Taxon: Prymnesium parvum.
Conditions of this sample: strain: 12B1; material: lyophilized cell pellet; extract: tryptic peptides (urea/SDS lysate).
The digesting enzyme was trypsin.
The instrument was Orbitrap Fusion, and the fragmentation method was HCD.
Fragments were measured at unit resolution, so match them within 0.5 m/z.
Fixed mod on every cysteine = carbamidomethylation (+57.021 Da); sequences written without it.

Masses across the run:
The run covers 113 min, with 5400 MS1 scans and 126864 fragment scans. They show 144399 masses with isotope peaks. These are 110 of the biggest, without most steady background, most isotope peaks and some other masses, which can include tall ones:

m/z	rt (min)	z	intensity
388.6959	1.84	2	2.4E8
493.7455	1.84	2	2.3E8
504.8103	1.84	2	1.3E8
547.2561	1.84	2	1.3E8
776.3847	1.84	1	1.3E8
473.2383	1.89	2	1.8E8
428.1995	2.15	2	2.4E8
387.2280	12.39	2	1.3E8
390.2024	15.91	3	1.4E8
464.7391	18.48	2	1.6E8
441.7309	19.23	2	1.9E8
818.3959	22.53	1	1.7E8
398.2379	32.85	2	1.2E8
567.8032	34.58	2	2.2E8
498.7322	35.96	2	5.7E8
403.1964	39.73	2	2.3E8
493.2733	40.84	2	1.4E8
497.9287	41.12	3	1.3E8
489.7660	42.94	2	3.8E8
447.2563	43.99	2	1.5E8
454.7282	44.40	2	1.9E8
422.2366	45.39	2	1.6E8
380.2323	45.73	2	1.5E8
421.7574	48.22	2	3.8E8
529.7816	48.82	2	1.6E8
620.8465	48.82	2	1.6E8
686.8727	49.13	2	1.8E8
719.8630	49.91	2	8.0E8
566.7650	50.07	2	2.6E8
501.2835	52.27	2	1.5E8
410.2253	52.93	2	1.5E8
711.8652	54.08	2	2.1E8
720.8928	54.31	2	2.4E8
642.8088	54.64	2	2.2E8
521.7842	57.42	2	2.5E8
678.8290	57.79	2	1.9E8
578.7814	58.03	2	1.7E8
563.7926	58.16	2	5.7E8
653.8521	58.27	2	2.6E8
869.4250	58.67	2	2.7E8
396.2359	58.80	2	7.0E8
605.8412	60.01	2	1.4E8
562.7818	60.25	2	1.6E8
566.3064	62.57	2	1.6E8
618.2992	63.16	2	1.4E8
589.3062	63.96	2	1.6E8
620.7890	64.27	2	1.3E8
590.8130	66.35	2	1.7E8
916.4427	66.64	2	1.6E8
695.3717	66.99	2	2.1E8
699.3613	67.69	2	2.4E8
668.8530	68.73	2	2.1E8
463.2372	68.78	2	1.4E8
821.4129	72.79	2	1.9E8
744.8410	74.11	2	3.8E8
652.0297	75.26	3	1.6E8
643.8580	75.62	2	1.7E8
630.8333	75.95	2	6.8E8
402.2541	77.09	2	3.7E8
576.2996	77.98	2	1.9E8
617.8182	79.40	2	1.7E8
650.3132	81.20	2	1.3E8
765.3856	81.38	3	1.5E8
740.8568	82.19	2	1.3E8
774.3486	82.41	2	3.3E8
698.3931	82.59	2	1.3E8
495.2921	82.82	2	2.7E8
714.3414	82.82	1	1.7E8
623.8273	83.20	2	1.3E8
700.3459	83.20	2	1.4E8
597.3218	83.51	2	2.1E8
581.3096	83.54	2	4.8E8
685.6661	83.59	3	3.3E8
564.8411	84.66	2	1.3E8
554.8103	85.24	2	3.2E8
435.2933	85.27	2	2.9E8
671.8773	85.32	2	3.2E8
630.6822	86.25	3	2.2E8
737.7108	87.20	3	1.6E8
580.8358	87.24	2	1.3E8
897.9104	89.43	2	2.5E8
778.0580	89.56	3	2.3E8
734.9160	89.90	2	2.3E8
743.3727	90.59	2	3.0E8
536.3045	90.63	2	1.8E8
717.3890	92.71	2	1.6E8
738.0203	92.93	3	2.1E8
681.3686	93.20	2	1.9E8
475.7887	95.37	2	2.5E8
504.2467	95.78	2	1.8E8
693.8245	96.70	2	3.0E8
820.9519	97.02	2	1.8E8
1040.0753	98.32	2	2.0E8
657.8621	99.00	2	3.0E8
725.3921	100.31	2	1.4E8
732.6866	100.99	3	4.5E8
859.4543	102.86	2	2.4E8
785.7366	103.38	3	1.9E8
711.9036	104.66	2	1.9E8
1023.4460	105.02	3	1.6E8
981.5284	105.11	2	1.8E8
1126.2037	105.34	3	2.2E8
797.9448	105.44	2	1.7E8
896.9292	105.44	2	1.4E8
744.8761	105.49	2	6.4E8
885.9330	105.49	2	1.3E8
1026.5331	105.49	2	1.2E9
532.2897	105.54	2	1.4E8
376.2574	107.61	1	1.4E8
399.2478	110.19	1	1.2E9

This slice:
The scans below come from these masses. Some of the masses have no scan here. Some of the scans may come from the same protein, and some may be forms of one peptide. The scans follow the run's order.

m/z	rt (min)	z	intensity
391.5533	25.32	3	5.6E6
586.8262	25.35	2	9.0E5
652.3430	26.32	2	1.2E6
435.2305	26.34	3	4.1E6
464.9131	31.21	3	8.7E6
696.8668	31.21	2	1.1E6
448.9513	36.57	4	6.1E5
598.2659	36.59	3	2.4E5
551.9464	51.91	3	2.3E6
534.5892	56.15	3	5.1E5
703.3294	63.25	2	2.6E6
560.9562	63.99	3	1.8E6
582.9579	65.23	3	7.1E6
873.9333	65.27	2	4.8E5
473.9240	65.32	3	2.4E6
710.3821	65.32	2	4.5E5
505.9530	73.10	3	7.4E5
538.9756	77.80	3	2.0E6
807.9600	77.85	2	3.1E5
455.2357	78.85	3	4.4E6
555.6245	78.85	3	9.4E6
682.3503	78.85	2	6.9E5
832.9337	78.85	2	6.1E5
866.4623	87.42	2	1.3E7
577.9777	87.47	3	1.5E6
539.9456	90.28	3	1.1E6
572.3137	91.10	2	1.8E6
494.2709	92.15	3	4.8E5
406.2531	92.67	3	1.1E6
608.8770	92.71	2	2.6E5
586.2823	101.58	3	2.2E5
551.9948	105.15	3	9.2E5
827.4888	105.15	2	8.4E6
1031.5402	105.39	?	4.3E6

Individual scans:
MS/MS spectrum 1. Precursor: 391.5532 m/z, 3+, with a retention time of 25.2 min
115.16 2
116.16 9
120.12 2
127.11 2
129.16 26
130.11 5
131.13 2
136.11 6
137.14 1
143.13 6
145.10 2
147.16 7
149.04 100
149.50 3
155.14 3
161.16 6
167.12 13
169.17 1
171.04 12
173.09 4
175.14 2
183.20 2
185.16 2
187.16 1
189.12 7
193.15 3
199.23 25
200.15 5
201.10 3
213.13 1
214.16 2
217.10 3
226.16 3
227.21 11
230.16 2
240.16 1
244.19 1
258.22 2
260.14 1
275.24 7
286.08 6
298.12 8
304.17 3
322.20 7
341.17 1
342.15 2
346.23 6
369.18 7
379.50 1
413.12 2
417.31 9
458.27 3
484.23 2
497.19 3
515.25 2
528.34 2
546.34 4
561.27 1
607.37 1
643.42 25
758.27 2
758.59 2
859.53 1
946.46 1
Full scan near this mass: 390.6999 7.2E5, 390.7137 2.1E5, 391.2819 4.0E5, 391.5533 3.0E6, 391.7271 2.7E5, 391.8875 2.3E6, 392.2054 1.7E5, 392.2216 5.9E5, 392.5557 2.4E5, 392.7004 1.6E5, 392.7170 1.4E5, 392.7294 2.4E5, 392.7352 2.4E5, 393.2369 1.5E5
Candidate peptides:
- LLSTDPEAAKK [99%]
Source protein: Beta-adaptin appendage C-terminal subdomain domain-containing protein (AB1Y20_007749, A0AB34IUV0)
Peaks accounted for: 147.16 [y1], 275.24 [y2], 346.23 [y3], 417.31 [y4], 546.34 [y5], 643.42 [y6], 322.20 [y6(2+)], 946.46 [y9], 227.21 [b2], 129.16 [y1-H2O], 199.23 [a2]

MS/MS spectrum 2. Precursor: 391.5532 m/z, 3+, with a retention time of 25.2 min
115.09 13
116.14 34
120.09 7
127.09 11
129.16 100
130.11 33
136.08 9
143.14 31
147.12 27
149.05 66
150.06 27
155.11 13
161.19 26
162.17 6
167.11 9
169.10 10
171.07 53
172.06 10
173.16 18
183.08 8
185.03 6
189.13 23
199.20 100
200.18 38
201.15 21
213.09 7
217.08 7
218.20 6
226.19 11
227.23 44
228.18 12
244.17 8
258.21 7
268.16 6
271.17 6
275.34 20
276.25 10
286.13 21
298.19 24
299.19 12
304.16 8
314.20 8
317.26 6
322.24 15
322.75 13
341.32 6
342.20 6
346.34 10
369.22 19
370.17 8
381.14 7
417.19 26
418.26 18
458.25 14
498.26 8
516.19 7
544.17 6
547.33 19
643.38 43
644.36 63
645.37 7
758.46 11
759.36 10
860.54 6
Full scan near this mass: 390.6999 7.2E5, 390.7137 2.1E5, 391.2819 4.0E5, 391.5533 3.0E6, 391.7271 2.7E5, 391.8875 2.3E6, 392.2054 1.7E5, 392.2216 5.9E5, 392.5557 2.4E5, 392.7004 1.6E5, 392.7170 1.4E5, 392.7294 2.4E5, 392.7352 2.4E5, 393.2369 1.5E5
Same precursor as scan 1 and at about the same time. The peaks in common include scan 1's b2, y1, y2, y3, y4, y6 and y6(2+).
Candidate peptides:
- LLSTDPEAAKK [99%]
Source protein: Beta-adaptin appendage C-terminal subdomain domain-containing protein (AB1Y20_007749, A0AB34IUV0)
Peaks accounted for: 147.12 [y1], 275.34 [y2], 346.34 [y3], 417.19 [y4], 183.08 [y5(3+)], 643.38 [y6], 322.24 [y6(2+)], 758.46 [y7], 227.23 [b2], 129.16 [y1-H2O], 258.21 [y2-NH3], 199.20 [a2], 286.13 [a3]

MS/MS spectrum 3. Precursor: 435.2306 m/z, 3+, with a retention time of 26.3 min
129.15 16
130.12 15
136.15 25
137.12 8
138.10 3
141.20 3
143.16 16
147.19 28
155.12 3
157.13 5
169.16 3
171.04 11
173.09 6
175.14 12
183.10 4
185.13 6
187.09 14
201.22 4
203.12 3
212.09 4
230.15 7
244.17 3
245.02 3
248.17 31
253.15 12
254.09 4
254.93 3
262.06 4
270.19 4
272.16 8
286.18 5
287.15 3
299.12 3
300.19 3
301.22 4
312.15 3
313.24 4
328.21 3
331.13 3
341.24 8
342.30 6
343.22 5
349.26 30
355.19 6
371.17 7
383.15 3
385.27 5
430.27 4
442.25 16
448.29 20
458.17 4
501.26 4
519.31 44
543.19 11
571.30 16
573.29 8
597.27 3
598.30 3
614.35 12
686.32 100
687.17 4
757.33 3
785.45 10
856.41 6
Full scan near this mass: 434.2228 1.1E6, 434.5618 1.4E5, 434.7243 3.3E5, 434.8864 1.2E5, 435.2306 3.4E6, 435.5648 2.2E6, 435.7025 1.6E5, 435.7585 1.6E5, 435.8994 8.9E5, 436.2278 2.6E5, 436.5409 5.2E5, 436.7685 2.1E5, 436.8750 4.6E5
Candidate peptides:
- IRDGEDVAVTTK [99%]
Source protein: DNA/RNA-binding protein Alba-like domain-containing protein (AB1Y20_000557, A0AB34KAF1)
Peaks accounted for: 147.19 [y1], 248.17 [y2], 349.26 [y3], 175.14 [y3(2+)], 448.29 [y4], 519.31 [y5], 270.19 [b2], 385.27 [b3], 442.25 [b4], 571.30 [b5], 686.32 [b6], 785.45 [b7], 856.41 [b8], 129.15 [y1-H2O], 230.15 [y2-H2O], 430.27 [y4-H2O], 253.15 [b2-NH3], 687.17 [b6 iso1]

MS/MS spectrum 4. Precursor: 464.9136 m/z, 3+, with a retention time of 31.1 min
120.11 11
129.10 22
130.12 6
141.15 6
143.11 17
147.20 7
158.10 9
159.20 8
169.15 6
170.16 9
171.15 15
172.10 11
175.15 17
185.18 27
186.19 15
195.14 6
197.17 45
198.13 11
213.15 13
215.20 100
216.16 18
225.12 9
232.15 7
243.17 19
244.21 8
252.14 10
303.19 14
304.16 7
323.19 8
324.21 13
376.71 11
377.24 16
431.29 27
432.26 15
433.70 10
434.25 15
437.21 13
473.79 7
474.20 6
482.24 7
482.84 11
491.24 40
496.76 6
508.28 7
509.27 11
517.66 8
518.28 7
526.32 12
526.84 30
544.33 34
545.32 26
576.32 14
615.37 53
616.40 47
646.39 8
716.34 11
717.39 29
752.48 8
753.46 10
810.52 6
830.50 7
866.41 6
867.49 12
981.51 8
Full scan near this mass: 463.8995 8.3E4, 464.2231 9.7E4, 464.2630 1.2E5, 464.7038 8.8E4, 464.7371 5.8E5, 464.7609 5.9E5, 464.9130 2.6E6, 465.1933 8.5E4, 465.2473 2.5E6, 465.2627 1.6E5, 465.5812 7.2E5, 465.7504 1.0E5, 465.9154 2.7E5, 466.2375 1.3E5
Candidate peptides:
- EIVANGGHAIQAGR [99%]
Source protein: Protochlorophyllide reductase (AB1Y20_011385, A0AB34IQG2)
Peaks accounted for: 175.15 [y1], 232.15 [y2], 303.19 [y3], 431.29 [y4], 544.33 [y5], 615.37 [y6], 752.48 [y7], 376.71 [y7(2+)], 866.41 [y9], 433.70 [y9(2+)], 491.24 [y10(2+)], 243.17 [b2], 158.10 [y1-NH3], 225.12 [b2-H2O], 324.21 [b3-H2O], 509.27 [b5-H2O], 215.20 [a2], 526.32 [y11(2+) or y5-H2O]

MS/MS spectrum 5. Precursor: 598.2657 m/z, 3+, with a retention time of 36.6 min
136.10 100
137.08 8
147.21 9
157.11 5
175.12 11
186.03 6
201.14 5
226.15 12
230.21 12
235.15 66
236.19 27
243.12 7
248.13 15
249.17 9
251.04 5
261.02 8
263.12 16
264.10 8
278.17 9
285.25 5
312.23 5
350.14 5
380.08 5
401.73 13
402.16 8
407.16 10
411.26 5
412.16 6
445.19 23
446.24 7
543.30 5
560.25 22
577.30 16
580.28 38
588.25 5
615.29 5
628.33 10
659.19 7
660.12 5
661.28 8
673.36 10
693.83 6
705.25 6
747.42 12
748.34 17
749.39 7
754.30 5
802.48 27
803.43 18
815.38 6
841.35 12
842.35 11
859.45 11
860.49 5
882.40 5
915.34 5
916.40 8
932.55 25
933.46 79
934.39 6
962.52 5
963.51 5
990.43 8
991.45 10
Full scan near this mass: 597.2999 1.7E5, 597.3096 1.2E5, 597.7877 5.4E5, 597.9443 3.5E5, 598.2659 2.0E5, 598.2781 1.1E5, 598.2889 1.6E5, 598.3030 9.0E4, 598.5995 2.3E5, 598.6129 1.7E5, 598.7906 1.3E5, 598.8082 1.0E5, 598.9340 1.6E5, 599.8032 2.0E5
Candidate peptides:
- YNEMHDDSKLDVNGR [99%]
Source protein: Methyltransferase (AB1Y20_017901, A0AB34JLY3)
Peaks accounted for: 175.12 [y1], 445.19 [y4], 560.25 [y5], 673.36 [y6], 401.73 [y7(2+)], 628.33 [y11(2+)], 693.83 [y12(2+)], 815.38 [y14(2+)], 278.17 [b2], 407.16 [b3], 157.11 [y1-H2O], 543.30 [y5-NH3], 261.02 [b2-NH3], 136.10 [imm Y], 446.24 [y4 iso1]

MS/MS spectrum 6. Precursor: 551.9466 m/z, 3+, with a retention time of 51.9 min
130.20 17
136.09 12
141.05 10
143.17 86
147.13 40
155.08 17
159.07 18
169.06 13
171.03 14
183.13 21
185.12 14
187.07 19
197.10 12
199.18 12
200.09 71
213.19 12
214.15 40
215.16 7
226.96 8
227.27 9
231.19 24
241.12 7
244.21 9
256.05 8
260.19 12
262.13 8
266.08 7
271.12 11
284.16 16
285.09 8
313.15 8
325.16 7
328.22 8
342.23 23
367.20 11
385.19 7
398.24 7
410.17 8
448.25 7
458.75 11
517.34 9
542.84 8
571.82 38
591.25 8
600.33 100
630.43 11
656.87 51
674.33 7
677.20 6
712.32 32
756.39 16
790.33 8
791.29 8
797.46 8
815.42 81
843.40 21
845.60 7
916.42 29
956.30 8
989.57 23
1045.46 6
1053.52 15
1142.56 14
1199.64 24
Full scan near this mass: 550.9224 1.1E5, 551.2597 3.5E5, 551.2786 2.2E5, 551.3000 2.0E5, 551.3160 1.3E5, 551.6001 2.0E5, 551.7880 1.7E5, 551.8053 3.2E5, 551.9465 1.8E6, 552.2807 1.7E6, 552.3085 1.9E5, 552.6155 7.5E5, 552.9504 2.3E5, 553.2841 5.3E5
Candidate peptides:
- AAAQIGPETPNRWDK [99%]
Source protein: Nucleoplasmin-like domain-containing protein (AB1Y20_005902, A0AB34J2Y4)
Peaks accounted for: 147.13 [y1], 262.13 [y2], 448.25 [y3], 815.42 [y6], 916.42 [y7], 458.75 [y7(2+)], 1045.46 [y8], 1142.56 [y9], 571.82 [y9(2+)], 1199.64 [y10], 600.33 [y10(2+)], 656.87 [y11(2+)], 756.39 [y13(2+)], 143.17 [b2], 214.15 [b3], 342.23 [b4], 130.20 [y1-NH3], 244.21 [y2-H2O], 797.46 [y6-H2O], 325.16 [b4-NH3], 159.07 [imm W]

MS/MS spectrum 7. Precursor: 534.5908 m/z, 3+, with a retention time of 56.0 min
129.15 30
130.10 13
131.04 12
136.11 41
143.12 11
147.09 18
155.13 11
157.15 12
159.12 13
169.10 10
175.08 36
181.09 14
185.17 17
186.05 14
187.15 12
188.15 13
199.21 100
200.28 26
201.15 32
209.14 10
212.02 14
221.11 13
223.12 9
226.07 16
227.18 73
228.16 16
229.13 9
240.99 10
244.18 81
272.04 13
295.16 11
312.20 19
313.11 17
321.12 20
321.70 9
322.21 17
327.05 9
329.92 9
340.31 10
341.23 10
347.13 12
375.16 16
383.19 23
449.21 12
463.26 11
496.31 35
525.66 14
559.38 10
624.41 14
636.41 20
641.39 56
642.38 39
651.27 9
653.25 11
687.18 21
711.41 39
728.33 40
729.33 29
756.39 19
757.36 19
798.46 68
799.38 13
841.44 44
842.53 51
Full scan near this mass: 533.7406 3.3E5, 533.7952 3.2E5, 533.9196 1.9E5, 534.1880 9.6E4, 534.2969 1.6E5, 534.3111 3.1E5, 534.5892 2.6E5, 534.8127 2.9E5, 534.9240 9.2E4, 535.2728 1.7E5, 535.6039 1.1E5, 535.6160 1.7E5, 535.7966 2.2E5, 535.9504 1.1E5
Candidate peptides:
- QSDPGGYVSSQLAHR [98%]
Source protein: Calmodulin (AB1Y20_020913, A0AB34JHB1)
Peaks accounted for: 175.08 [y1], 312.20 [y2], 383.19 [y3], 496.31 [y4], 624.41 [y5], 711.41 [y6], 798.46 [y7], 449.21 [y8(2+)], 559.38 [y10(2+)], 636.41 [y12(2+)], 295.16 [y2-NH3], 188.15 [a2], 136.11 [imm Y], 799.38 [y7 iso1]

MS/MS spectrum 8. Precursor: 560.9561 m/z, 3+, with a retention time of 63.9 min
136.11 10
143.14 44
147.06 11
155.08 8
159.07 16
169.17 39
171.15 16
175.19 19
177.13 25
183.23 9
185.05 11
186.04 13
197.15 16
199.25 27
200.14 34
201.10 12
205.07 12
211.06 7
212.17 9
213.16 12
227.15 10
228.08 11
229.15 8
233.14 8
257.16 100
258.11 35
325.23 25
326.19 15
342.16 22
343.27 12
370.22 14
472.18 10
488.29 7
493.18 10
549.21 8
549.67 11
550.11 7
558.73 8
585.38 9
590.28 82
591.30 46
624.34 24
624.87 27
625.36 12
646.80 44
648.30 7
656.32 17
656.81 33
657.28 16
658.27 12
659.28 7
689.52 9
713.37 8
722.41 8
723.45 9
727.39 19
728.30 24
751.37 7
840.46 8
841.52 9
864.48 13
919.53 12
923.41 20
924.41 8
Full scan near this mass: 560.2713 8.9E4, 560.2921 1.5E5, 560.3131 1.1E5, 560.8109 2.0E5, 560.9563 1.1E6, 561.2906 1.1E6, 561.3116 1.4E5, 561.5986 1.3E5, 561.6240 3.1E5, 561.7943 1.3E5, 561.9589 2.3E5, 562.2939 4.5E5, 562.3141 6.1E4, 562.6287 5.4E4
Candidate peptides:
- AANIPVQM(+15.99)LHPGFNR [99%]
Source protein: Protochlorophyllide reductase (AB1Y20_011385, A0AB34IQG2)
Peaks accounted for: 175.19 [y1], 493.18 [y4], 590.28 [y5], 727.39 [y6], 840.46 [y7], 656.81 [y11(2+)], 713.37 [y12(2+)], 143.14 [b2], 257.16 [b3], 370.22 [b4], 841.52 [b8]

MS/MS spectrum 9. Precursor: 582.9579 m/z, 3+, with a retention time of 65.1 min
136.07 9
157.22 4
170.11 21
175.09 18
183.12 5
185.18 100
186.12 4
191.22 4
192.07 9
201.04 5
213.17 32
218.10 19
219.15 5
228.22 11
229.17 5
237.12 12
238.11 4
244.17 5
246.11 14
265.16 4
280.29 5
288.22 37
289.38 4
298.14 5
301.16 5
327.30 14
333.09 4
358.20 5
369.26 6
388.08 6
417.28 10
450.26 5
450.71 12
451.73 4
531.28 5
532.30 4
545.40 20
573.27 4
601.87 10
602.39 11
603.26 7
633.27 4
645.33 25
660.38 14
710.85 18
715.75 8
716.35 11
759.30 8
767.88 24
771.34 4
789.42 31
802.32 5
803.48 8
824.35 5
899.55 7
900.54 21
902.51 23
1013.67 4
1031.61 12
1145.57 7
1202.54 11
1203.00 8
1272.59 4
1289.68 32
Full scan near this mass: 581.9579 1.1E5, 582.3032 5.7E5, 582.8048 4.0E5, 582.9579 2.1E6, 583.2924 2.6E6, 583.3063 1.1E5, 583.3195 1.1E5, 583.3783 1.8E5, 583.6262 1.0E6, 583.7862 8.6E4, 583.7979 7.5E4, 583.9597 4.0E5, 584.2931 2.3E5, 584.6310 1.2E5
Candidate peptides:
- VLNMSGNEIEDKELR [99%]
Source protein: Uncharacterized protein (AB1Y20_004064, A0AB34J6S8)
Peaks accounted for: 175.09 [y1], 288.22 [y2], 417.28 [y3], 545.40 [y4], 660.38 [y5], 789.42 [y6], 902.51 [y7], 1031.61 [y8], 1145.57 [y9], 573.27 [y9(2+)], 1289.68 [y11], 645.33 [y11(2+)], 710.85 [y12(2+)], 767.88 [y13(2+)], 824.35 [y14(2+)], 213.17 [b2], 327.30 [b3], 716.35 [b7], 157.22 [y1-H2O], 771.34 [y6-H2O], 1272.59 [y11-NH3], 185.18 [a2], 601.87 [y10(2+) or b11(2+)], 1202.54 [b11 or y10]

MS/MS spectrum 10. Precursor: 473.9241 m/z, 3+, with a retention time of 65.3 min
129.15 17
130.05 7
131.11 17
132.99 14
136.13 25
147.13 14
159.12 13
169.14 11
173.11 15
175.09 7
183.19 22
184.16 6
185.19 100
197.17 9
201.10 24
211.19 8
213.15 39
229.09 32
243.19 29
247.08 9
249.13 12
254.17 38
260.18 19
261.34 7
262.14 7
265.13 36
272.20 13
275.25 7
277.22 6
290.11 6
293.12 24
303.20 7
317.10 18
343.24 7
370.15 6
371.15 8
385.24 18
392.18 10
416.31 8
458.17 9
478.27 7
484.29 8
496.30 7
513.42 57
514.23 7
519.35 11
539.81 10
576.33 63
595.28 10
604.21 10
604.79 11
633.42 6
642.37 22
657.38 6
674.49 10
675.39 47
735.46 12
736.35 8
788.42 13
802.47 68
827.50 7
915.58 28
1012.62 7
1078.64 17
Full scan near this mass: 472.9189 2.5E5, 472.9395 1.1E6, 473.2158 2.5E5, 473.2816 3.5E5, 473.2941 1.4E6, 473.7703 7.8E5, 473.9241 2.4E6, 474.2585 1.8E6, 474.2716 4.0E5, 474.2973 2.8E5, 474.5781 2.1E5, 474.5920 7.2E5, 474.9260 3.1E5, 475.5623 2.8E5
Candidate peptides:
- IVEYLCEPLRK [99%]
Source protein: Beta-adaptin appendage C-terminal subdomain domain-containing protein (AB1Y20_007749, A0AB34IUV0)
Peaks accounted for: 147.13 [y1], 303.20 [y2], 416.31 [y3], 513.42 [y4], 642.37 [y5], 802.47 [y6], 915.58 [y7], 458.17 [y7(2+)], 1078.64 [y8], 539.81 [y8(2+)], 604.79 [y9(2+)], 213.15 [b2], 129.15 [y1-H2O], 496.30 [y4-NH3], 185.19 [a2], 136.13 [imm Y], 514.23 [y4 iso1]

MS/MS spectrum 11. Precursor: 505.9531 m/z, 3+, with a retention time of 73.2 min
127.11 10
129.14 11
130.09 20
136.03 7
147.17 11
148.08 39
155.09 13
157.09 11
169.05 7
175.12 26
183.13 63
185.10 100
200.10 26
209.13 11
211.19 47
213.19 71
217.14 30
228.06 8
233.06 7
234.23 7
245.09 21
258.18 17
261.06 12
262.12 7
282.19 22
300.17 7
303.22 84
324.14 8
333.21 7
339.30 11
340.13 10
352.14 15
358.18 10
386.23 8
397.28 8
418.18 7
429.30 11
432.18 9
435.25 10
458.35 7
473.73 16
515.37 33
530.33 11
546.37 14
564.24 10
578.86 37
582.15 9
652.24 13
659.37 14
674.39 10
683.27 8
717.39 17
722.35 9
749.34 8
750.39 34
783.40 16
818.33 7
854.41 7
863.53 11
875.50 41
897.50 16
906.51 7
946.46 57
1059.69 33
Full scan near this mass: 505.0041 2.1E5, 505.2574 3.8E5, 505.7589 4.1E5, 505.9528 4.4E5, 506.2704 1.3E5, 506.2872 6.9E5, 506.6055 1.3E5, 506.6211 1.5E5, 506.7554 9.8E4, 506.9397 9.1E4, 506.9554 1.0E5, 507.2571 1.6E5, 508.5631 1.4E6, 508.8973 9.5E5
Candidate peptides:
- VLFPLAGTTTPDKR [99%]
Source protein: WW domain-containing protein (AB1Y20_016021, A0AB34K2Q3)
Peaks accounted for: 175.12 [y1], 303.22 [y2], 418.18 [y3], 515.37 [y4], 258.18 [y4(2+)], 717.39 [y6], 818.33 [y7], 875.50 [y8], 946.46 [y9], 473.73 [y9(2+)], 1059.69 [y10], 530.33 [y10(2+)], 578.86 [y11(2+)], 386.23 [y11(3+)], 652.24 [y12(2+)], 213.19 [b2], 157.09 [y1-H2O], 185.10 [a2]

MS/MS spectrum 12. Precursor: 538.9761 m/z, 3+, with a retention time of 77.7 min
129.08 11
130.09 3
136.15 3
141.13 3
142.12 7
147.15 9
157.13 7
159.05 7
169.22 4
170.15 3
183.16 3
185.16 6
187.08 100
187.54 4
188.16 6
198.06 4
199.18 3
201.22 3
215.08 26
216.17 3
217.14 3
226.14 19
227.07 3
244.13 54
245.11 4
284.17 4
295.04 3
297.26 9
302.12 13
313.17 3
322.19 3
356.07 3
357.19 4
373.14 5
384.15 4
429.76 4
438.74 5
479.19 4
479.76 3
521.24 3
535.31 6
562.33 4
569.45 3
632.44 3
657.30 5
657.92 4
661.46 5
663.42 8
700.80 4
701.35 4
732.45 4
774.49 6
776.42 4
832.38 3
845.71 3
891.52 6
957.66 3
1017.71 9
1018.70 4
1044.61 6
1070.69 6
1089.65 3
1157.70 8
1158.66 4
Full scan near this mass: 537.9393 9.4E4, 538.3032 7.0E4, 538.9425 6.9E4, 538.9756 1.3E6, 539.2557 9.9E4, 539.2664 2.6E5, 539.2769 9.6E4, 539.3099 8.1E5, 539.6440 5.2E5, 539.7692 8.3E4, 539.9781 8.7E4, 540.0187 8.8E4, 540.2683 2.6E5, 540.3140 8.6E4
Candidate peptides:
- DVSPQAPTHILVIPK [99%]
Source protein: HIT domain-containing protein (AB1Y20_005452, A0AB34J4A8)
Peaks accounted for: 147.15 [y1], 244.13 [y2], 357.19 [y3], 569.45 [y5], 1017.71 [y9], 215.08 [b2], 302.12 [b3], 129.08 [y1-H2O], 226.14 [y2-H2O], 1070.69 [y10-H2O], 284.17 [b3-H2O], 187.08 [a2], 1018.70 [y9 iso1]

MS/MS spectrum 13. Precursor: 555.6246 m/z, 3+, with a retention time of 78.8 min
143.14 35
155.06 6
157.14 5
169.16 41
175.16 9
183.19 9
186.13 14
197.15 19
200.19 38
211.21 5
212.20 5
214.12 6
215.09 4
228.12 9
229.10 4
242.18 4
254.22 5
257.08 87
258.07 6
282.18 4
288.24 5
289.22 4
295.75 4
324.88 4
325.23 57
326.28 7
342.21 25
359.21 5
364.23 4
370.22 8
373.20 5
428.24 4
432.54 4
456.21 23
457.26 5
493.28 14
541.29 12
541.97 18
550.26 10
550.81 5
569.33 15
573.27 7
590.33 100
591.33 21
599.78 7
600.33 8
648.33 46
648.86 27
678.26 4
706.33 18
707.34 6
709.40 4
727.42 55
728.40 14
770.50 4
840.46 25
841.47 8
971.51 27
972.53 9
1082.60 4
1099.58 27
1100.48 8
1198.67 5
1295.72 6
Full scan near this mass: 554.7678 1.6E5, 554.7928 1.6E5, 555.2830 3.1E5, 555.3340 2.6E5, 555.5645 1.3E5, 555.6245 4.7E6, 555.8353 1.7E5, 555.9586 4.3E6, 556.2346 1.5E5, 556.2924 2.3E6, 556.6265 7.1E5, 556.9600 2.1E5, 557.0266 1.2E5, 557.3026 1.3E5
Relative to scan 8, the neutral mass is about 15.99 Da lighter. Shared peaks include that scan's b2, b3, b4, y1, y4, y5, y6 and y7. Moved by the same mass, divided by the ion's charge: that scan's y11(2+) to 648.33.
Candidate peptides:
- AANIPVQMLHPGFNR [99%]
Source protein: Protochlorophyllide reductase (AB1Y20_011385, A0AB34IQG2)
Peaks accounted for: 175.16 [y1], 493.28 [y4], 590.33 [y5], 295.75 [y5(2+)], 727.42 [y6], 364.23 [y6(2+)], 840.46 [y7], 971.51 [y8], 1099.58 [y9], 550.26 [y9(2+)], 1198.67 [y10], 599.78 [y10(2+)], 1295.72 [y11], 648.33 [y11(2+)], 143.14 [b2], 257.08 [b3], 370.22 [b4], 157.14 [y1-H2O], 573.27 [y5-NH3], 709.40 [y6-H2O], 541.97 [y9-NH3(2+)], 342.21 [a4], 591.33 [y5 iso1], 728.40 [y6 iso1], 841.47 [y7 iso1], 972.53 [y8 iso1], 1100.48 [y9 iso1]

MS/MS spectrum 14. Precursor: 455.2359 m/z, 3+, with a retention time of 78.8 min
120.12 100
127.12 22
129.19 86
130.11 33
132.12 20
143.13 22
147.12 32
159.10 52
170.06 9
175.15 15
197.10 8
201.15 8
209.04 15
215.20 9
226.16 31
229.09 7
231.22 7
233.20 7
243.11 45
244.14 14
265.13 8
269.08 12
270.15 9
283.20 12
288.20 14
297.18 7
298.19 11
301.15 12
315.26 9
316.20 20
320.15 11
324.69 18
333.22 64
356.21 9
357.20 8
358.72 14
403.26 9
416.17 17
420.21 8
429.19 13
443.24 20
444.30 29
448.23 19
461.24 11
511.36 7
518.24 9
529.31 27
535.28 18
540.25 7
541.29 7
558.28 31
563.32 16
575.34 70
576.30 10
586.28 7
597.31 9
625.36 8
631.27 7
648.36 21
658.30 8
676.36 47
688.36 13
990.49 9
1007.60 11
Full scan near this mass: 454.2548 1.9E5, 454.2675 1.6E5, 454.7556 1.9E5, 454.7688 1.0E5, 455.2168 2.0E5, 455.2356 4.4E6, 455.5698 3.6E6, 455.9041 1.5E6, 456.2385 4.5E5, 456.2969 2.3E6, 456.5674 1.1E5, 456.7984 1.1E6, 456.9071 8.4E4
Candidate peptides:
- LDKGDFLNQWK [99%]
Source protein: Beta-adaptin appendage C-terminal subdomain domain-containing protein (AB1Y20_007749, A0AB34IUV0)
Peaks accounted for: 147.12 [y1], 333.22 [y2], 461.24 [y3], 231.22 [y3(2+)], 575.34 [y4], 288.20 [y4(2+)], 688.36 [y5], 1007.60 [y8], 229.09 [b2], 529.31 [b5], 265.13 [b5(2+)], 676.36 [b6], 129.19 [y1-H2O], 315.26 [y2-H2O], 316.20 [y2-NH3], 444.30 [y3-NH3], 558.28 [y4-NH3], 990.49 [y8-NH3], 511.36 [b5-H2O], 658.30 [b6-H2O], 201.15 [a2], 443.24 [y3-H2O or b8-H2O(2+)], 120.12 [imm F], 159.10 [imm W], 576.30 [y4 iso1]

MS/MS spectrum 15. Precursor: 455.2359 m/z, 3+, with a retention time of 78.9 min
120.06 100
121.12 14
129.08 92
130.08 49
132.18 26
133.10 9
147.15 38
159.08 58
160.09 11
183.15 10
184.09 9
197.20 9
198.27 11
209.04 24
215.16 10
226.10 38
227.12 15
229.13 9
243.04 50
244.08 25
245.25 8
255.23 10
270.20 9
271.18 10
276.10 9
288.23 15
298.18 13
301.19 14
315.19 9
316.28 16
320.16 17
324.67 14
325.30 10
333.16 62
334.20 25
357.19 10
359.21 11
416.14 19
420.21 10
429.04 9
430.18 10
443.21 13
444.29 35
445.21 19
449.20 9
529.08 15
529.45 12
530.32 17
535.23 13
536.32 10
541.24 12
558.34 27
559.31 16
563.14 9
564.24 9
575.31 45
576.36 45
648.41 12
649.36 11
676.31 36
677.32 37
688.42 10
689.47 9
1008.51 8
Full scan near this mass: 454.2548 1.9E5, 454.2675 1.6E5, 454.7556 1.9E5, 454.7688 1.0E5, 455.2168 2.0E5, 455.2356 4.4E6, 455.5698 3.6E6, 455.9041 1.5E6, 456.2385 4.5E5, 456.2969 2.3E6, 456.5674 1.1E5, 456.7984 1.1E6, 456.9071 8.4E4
The same precursor as scan 14 and at about the same time. Shared peaks include scan 14's b2, b6, y1, y2, y4, y4(2+) and y5.
Candidate peptides:
- LDKGDFLNQWK [99%]
Source protein: Beta-adaptin appendage C-terminal subdomain domain-containing protein (AB1Y20_007749, A0AB34IUV0)
Peaks accounted for: 147.15 [y1], 333.16 [y2], 575.31 [y4], 288.23 [y4(2+)], 688.42 [y5], 229.13 [b2], 357.19 [b3], 676.31 [b6], 129.08 [y1-H2O], 315.19 [y2-H2O], 443.21 [y3-H2O or b8-H2O(2+)], 120.06 [imm F], 159.08 [imm W]

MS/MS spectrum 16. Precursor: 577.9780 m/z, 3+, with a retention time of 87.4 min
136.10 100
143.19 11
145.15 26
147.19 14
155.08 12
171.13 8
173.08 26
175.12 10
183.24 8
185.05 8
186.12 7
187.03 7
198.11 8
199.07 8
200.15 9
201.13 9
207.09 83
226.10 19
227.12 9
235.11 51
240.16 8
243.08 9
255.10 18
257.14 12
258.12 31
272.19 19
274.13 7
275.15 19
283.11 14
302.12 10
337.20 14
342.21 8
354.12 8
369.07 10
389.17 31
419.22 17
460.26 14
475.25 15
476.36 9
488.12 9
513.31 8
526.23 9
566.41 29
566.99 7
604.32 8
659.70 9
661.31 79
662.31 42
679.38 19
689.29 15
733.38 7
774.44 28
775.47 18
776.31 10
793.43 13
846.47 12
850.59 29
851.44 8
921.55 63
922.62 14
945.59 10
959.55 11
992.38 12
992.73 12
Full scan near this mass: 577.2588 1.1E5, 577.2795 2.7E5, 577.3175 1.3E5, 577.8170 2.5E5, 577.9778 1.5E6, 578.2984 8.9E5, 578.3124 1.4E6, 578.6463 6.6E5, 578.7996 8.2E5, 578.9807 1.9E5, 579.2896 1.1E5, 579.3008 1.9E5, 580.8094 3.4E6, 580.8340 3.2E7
Candidate peptides:
- ATQPQYVGLLGESIQK [99%]
Source protein: Beta-adaptin appendage C-terminal subdomain domain-containing protein (AB1Y20_007749, A0AB34IUV0)
Peaks accounted for: 147.19 [y1], 275.15 [y2], 475.25 [y4], 604.32 [y5], 661.31 [y6], 774.44 [y7], 173.08 [b2], 526.23 [b5], 689.29 [b6], 793.43 [b15(2+)], 257.14 [y2-H2O], 258.12 [y2-NH3], 155.08 [b2-H2O], 283.11 [b3-H2O], 145.15 [a2], 136.10 [imm Y], 662.31 [y6 iso1], 775.47 [y7 iso1]

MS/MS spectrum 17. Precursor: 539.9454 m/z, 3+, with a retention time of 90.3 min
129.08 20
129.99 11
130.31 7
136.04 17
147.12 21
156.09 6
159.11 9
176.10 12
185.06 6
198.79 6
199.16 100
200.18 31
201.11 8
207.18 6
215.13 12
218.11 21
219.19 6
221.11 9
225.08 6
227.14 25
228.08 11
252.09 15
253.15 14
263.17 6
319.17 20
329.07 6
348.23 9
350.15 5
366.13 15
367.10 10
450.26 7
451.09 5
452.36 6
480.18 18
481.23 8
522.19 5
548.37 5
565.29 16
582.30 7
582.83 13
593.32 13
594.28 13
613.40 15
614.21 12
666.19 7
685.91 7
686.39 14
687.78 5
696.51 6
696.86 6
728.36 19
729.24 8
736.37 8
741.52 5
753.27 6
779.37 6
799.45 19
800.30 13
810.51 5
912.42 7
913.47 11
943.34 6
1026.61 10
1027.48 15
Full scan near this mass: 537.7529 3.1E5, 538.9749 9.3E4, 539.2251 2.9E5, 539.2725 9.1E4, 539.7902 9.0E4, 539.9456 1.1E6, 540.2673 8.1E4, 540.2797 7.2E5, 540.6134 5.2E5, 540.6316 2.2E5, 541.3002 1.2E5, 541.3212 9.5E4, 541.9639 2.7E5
Candidate peptides:
- LILDHNIADYMTAK [99%]
Source protein: MPN domain-containing protein (AB1Y20_013004, A0AB34IJZ9)
Peaks accounted for: 147.12 [y1], 218.11 [y2], 319.17 [y3], 450.26 [y4], 613.40 [y5], 728.36 [y6], 799.45 [y7], 912.42 [y8], 1026.61 [y9], 582.30 [y10(2+)], 696.51 [y12(2+)], 227.14 [b2], 736.37 [b13(2+)], 129.08 [y1-H2O], 199.16 [a2], 136.04 [imm Y], 729.24 [y6 iso1]

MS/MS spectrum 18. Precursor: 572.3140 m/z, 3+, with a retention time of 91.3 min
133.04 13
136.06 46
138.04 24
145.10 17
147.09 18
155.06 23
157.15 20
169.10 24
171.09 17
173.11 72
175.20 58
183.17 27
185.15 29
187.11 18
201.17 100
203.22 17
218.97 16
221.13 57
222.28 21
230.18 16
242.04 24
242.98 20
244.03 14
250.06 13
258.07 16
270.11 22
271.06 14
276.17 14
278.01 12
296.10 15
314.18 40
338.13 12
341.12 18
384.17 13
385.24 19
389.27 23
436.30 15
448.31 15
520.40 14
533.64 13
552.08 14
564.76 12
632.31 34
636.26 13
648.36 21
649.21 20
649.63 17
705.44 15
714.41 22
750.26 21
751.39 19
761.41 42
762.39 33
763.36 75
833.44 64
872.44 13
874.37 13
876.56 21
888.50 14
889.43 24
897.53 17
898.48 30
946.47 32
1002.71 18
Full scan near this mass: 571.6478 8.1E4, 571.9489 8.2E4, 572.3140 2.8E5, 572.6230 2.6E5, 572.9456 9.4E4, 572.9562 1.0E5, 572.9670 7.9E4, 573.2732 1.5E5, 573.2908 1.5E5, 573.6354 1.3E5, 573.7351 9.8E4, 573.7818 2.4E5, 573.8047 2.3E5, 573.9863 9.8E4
Candidate peptides: unknown

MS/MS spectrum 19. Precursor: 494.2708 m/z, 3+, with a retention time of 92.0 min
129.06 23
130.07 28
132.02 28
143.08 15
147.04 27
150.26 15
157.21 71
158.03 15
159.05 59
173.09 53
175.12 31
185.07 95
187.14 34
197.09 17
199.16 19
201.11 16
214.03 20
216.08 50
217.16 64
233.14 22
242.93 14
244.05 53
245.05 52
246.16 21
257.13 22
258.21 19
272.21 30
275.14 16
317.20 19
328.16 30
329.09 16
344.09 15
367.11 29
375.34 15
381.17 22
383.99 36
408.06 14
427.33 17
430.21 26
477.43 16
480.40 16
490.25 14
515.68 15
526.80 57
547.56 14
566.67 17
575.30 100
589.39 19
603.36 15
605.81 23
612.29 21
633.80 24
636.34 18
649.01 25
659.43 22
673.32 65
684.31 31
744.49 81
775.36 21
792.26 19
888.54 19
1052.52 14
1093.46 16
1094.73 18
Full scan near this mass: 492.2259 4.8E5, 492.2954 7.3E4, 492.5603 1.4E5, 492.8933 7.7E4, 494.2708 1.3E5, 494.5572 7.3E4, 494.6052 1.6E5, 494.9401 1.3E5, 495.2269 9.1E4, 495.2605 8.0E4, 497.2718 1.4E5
Candidate peptides:
- LAFPFLYNSRPR [99%]
Source protein: MPN domain-containing protein (AB1Y20_013004, A0AB34IJZ9)
Peaks accounted for: 175.12 [y1], 272.21 [y2], 792.26 [y6], 1052.52 [y8], 526.80 [y8(2+)], 575.30 [y9(2+)], 383.99 [y9(3+)], 649.01 [y10(2+)], 684.31 [y11(2+)], 185.07 [b2], 605.81 [b10(2+)], 612.29 [y5-NH3], 157.21 [a2]

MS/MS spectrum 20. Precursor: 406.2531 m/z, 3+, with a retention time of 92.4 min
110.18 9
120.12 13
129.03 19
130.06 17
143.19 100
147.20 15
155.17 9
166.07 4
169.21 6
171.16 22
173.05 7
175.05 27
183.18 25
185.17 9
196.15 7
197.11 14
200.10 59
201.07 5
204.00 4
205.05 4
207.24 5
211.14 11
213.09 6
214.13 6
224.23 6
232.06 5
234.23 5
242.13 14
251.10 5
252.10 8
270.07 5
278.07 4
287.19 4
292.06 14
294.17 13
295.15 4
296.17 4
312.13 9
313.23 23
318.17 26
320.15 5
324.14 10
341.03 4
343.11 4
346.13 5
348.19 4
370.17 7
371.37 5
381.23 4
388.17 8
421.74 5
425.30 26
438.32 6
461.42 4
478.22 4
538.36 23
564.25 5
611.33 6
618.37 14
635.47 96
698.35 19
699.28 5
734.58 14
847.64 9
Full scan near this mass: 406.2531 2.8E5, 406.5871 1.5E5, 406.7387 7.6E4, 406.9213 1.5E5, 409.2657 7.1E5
Candidate peptides:
- GLAQLVPLLHR [99%]
Source protein: Sey1/RHD3-like three-helix bundle domain-containing protein (AB1Y20_020483, A0AB34JUQ3)
Peaks accounted for: 175.05 [y1], 312.13 [y2], 425.30 [y3], 538.36 [y4], 635.47 [y5], 318.17 [y5(2+)], 734.58 [y6], 847.64 [y7], 171.16 [b2], 242.13 [b3], 370.17 [b4], 292.06 [b6(2+)], 294.17 [y2-H2O], 618.37 [y5-NH3], 224.23 [b3-H2O], 143.19 [a2], 214.13 [a3], 110.18 [imm H]

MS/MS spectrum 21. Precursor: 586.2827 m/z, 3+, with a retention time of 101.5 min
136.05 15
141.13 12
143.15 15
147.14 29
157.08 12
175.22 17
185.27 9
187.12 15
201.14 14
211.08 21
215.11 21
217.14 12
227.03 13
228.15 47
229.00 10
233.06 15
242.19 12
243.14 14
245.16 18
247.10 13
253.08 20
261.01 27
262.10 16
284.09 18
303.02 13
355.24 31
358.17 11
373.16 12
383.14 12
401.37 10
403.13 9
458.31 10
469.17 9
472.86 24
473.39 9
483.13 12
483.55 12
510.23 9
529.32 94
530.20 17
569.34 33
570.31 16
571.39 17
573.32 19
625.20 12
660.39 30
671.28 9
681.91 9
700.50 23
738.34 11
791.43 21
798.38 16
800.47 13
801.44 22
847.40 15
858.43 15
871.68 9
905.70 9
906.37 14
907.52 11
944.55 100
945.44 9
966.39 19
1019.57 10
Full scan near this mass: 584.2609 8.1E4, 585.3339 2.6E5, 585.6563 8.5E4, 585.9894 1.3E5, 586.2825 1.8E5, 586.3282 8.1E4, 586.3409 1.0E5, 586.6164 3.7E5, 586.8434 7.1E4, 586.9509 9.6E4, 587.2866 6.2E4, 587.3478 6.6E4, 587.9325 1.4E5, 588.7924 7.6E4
Candidate peptides:
- AAVMHDILDMMPEGVK [99%]
Source protein: MPN domain-containing protein (AB1Y20_013004, A0AB34IJZ9)
Peaks accounted for: 147.14 [y1], 529.32 [y5], 660.39 [y6], 791.43 [y7], 906.37 [y8], 1019.57 [y9], 143.15 [b2], 242.19 [b3], 373.16 [b4], 625.20 [b6], 738.34 [b7], 228.15 [y2-H2O], 355.24 [b4-H2O], 510.23 [b5 or y9(2+)], 530.20 [y5 iso1]

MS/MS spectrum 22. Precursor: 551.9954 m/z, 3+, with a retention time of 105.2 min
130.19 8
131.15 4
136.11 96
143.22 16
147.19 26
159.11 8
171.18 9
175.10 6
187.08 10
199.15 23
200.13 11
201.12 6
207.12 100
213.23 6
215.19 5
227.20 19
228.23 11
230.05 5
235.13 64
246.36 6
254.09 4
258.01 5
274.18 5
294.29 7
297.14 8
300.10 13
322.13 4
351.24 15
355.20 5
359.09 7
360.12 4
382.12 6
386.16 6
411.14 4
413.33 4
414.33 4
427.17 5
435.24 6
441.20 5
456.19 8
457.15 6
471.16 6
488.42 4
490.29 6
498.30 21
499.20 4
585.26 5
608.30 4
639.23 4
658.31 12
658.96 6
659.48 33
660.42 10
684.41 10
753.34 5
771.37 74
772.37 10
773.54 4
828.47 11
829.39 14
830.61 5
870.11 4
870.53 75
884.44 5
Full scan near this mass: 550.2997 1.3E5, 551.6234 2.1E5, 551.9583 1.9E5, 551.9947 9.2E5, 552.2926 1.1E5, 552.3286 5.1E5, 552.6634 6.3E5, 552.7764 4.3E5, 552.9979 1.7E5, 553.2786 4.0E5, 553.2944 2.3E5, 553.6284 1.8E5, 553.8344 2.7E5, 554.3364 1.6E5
Candidate peptides:
- ILITGAEQGLGLELVK [99%]
Source protein: Protochlorophyllide reductase (AB1Y20_011385, A0AB34IQG2)
Peaks accounted for: 147.19 [y1], 359.09 [y3], 488.42 [y4], 658.31 [y6], 771.37 [y7], 828.47 [y8], 227.20 [b2], 441.20 [b4], 498.30 [b5], 199.15 [a2], 499.20 [b5 iso1], 772.37 [y7 iso1]

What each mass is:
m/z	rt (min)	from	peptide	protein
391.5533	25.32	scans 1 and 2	LLSTDPEAAKK	Beta-adaptin appendage C-terminal subdomain domain-containing protein (A0AB34IUV0)
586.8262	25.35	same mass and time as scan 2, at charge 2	LLSTDPEAAKK	Beta-adaptin appendage C-terminal subdomain domain-containing protein (A0AB34IUV0)
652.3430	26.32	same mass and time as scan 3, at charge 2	IRDGEDVAVTTK	DNA/RNA-binding protein Alba-like domain-containing protein (A0AB34KAF1)
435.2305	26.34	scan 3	IRDGEDVAVTTK	DNA/RNA-binding protein Alba-like domain-containing protein (A0AB34KAF1)
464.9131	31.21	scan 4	EIVANGGHAIQAGR	Protochlorophyllide reductase (A0AB34IQG2)
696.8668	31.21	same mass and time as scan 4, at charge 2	EIVANGGHAIQAGR	Protochlorophyllide reductase (A0AB34IQG2)
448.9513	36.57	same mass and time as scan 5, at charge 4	YNEMHDDSKLDVNGR	Methyltransferase (A0AB34JLY3)
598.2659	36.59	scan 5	YNEMHDDSKLDVNGR	Methyltransferase (A0AB34JLY3)
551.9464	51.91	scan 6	AAAQIGPETPNRWDK	Nucleoplasmin-like domain-containing protein (A0AB34J2Y4)
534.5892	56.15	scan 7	QSDPGGYVSSQLAHR	Calmodulin (A0AB34JHB1)
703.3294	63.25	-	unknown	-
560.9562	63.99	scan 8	AANIPVQM(+15.99)LHPGFNR	Protochlorophyllide reductase (A0AB34IQG2)
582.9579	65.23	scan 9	VLNMSGNEIEDKELR	Uncharacterized protein (A0AB34J6S8)
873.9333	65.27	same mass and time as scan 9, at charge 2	VLNMSGNEIEDKELR	Uncharacterized protein (A0AB34J6S8)
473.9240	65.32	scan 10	IVEYLCEPLRK	Beta-adaptin appendage C-terminal subdomain domain-containing protein (A0AB34IUV0)
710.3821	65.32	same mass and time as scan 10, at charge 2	IVEYLCEPLRK	Beta-adaptin appendage C-terminal subdomain domain-containing protein (A0AB34IUV0)
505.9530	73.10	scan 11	VLFPLAGTTTPDKR	WW domain-containing protein (A0AB34K2Q3)
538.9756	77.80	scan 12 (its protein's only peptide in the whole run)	DVSPQAPTHILVIPK	HIT domain-containing protein (A0AB34J4A8) (rests on one peptide)
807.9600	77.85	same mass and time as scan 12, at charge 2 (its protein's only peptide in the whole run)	DVSPQAPTHILVIPK	HIT domain-containing protein (A0AB34J4A8) (rests on one peptide)
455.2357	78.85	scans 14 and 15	LDKGDFLNQWK	Beta-adaptin appendage C-terminal subdomain domain-containing protein (A0AB34IUV0)
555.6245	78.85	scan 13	AANIPVQMLHPGFNR	Protochlorophyllide reductase (A0AB34IQG2)
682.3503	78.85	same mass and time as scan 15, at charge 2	LDKGDFLNQWK	Beta-adaptin appendage C-terminal subdomain domain-containing protein (A0AB34IUV0)
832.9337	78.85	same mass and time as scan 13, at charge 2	AANIPVQMLHPGFNR	Protochlorophyllide reductase (A0AB34IQG2)
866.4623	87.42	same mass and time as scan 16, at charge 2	ATQPQYVGLLGESIQK	Beta-adaptin appendage C-terminal subdomain domain-containing protein (A0AB34IUV0)
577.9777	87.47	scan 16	ATQPQYVGLLGESIQK	Beta-adaptin appendage C-terminal subdomain domain-containing protein (A0AB34IUV0)
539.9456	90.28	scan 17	LILDHNIADYMTAK	MPN domain-containing protein (A0AB34IJZ9)
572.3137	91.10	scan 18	unknown	-
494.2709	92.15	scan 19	LAFPFLYNSRPR	MPN domain-containing protein (A0AB34IJZ9)
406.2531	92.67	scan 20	GLAQLVPLLHR	Sey1/RHD3-like three-helix bundle domain-containing protein (A0AB34JUQ3)
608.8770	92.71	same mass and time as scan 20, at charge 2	GLAQLVPLLHR	Sey1/RHD3-like three-helix bundle domain-containing protein (A0AB34JUQ3)
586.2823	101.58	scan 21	AAVMHDILDMMPEGVK	MPN domain-containing protein (A0AB34IJZ9)
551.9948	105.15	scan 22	ILITGAEQGLGLELVK	Protochlorophyllide reductase (A0AB34IQG2)
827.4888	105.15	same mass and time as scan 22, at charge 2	ILITGAEQGLGLELVK	Protochlorophyllide reductase (A0AB34IQG2)
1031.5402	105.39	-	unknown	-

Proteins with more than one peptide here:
- Scans 1, 2, 10, 14, 15 and 16: 4 peptides of Beta-adaptin appendage C-terminal subdomain domain-containing protein (AB1Y20_007749, A0AB34IUV0). These scans cover residues 132-142, 543-553, 816-826 and 904-919 of its 923 residues.
- Scans 4, 8, 13 and 22: 3 peptides of Protochlorophyllide reductase (AB1Y20_011385, A0AB34IQG2). These scans cover residues 49-78 and 235-249 of its 301 residues.
- Scans 17, 19 and 21: 3 peptides of MPN domain-containing protein (AB1Y20_013004, A0AB34IJZ9). These scans cover residues 428-439, 806-821 and 1118-1131 of its 2454 residues.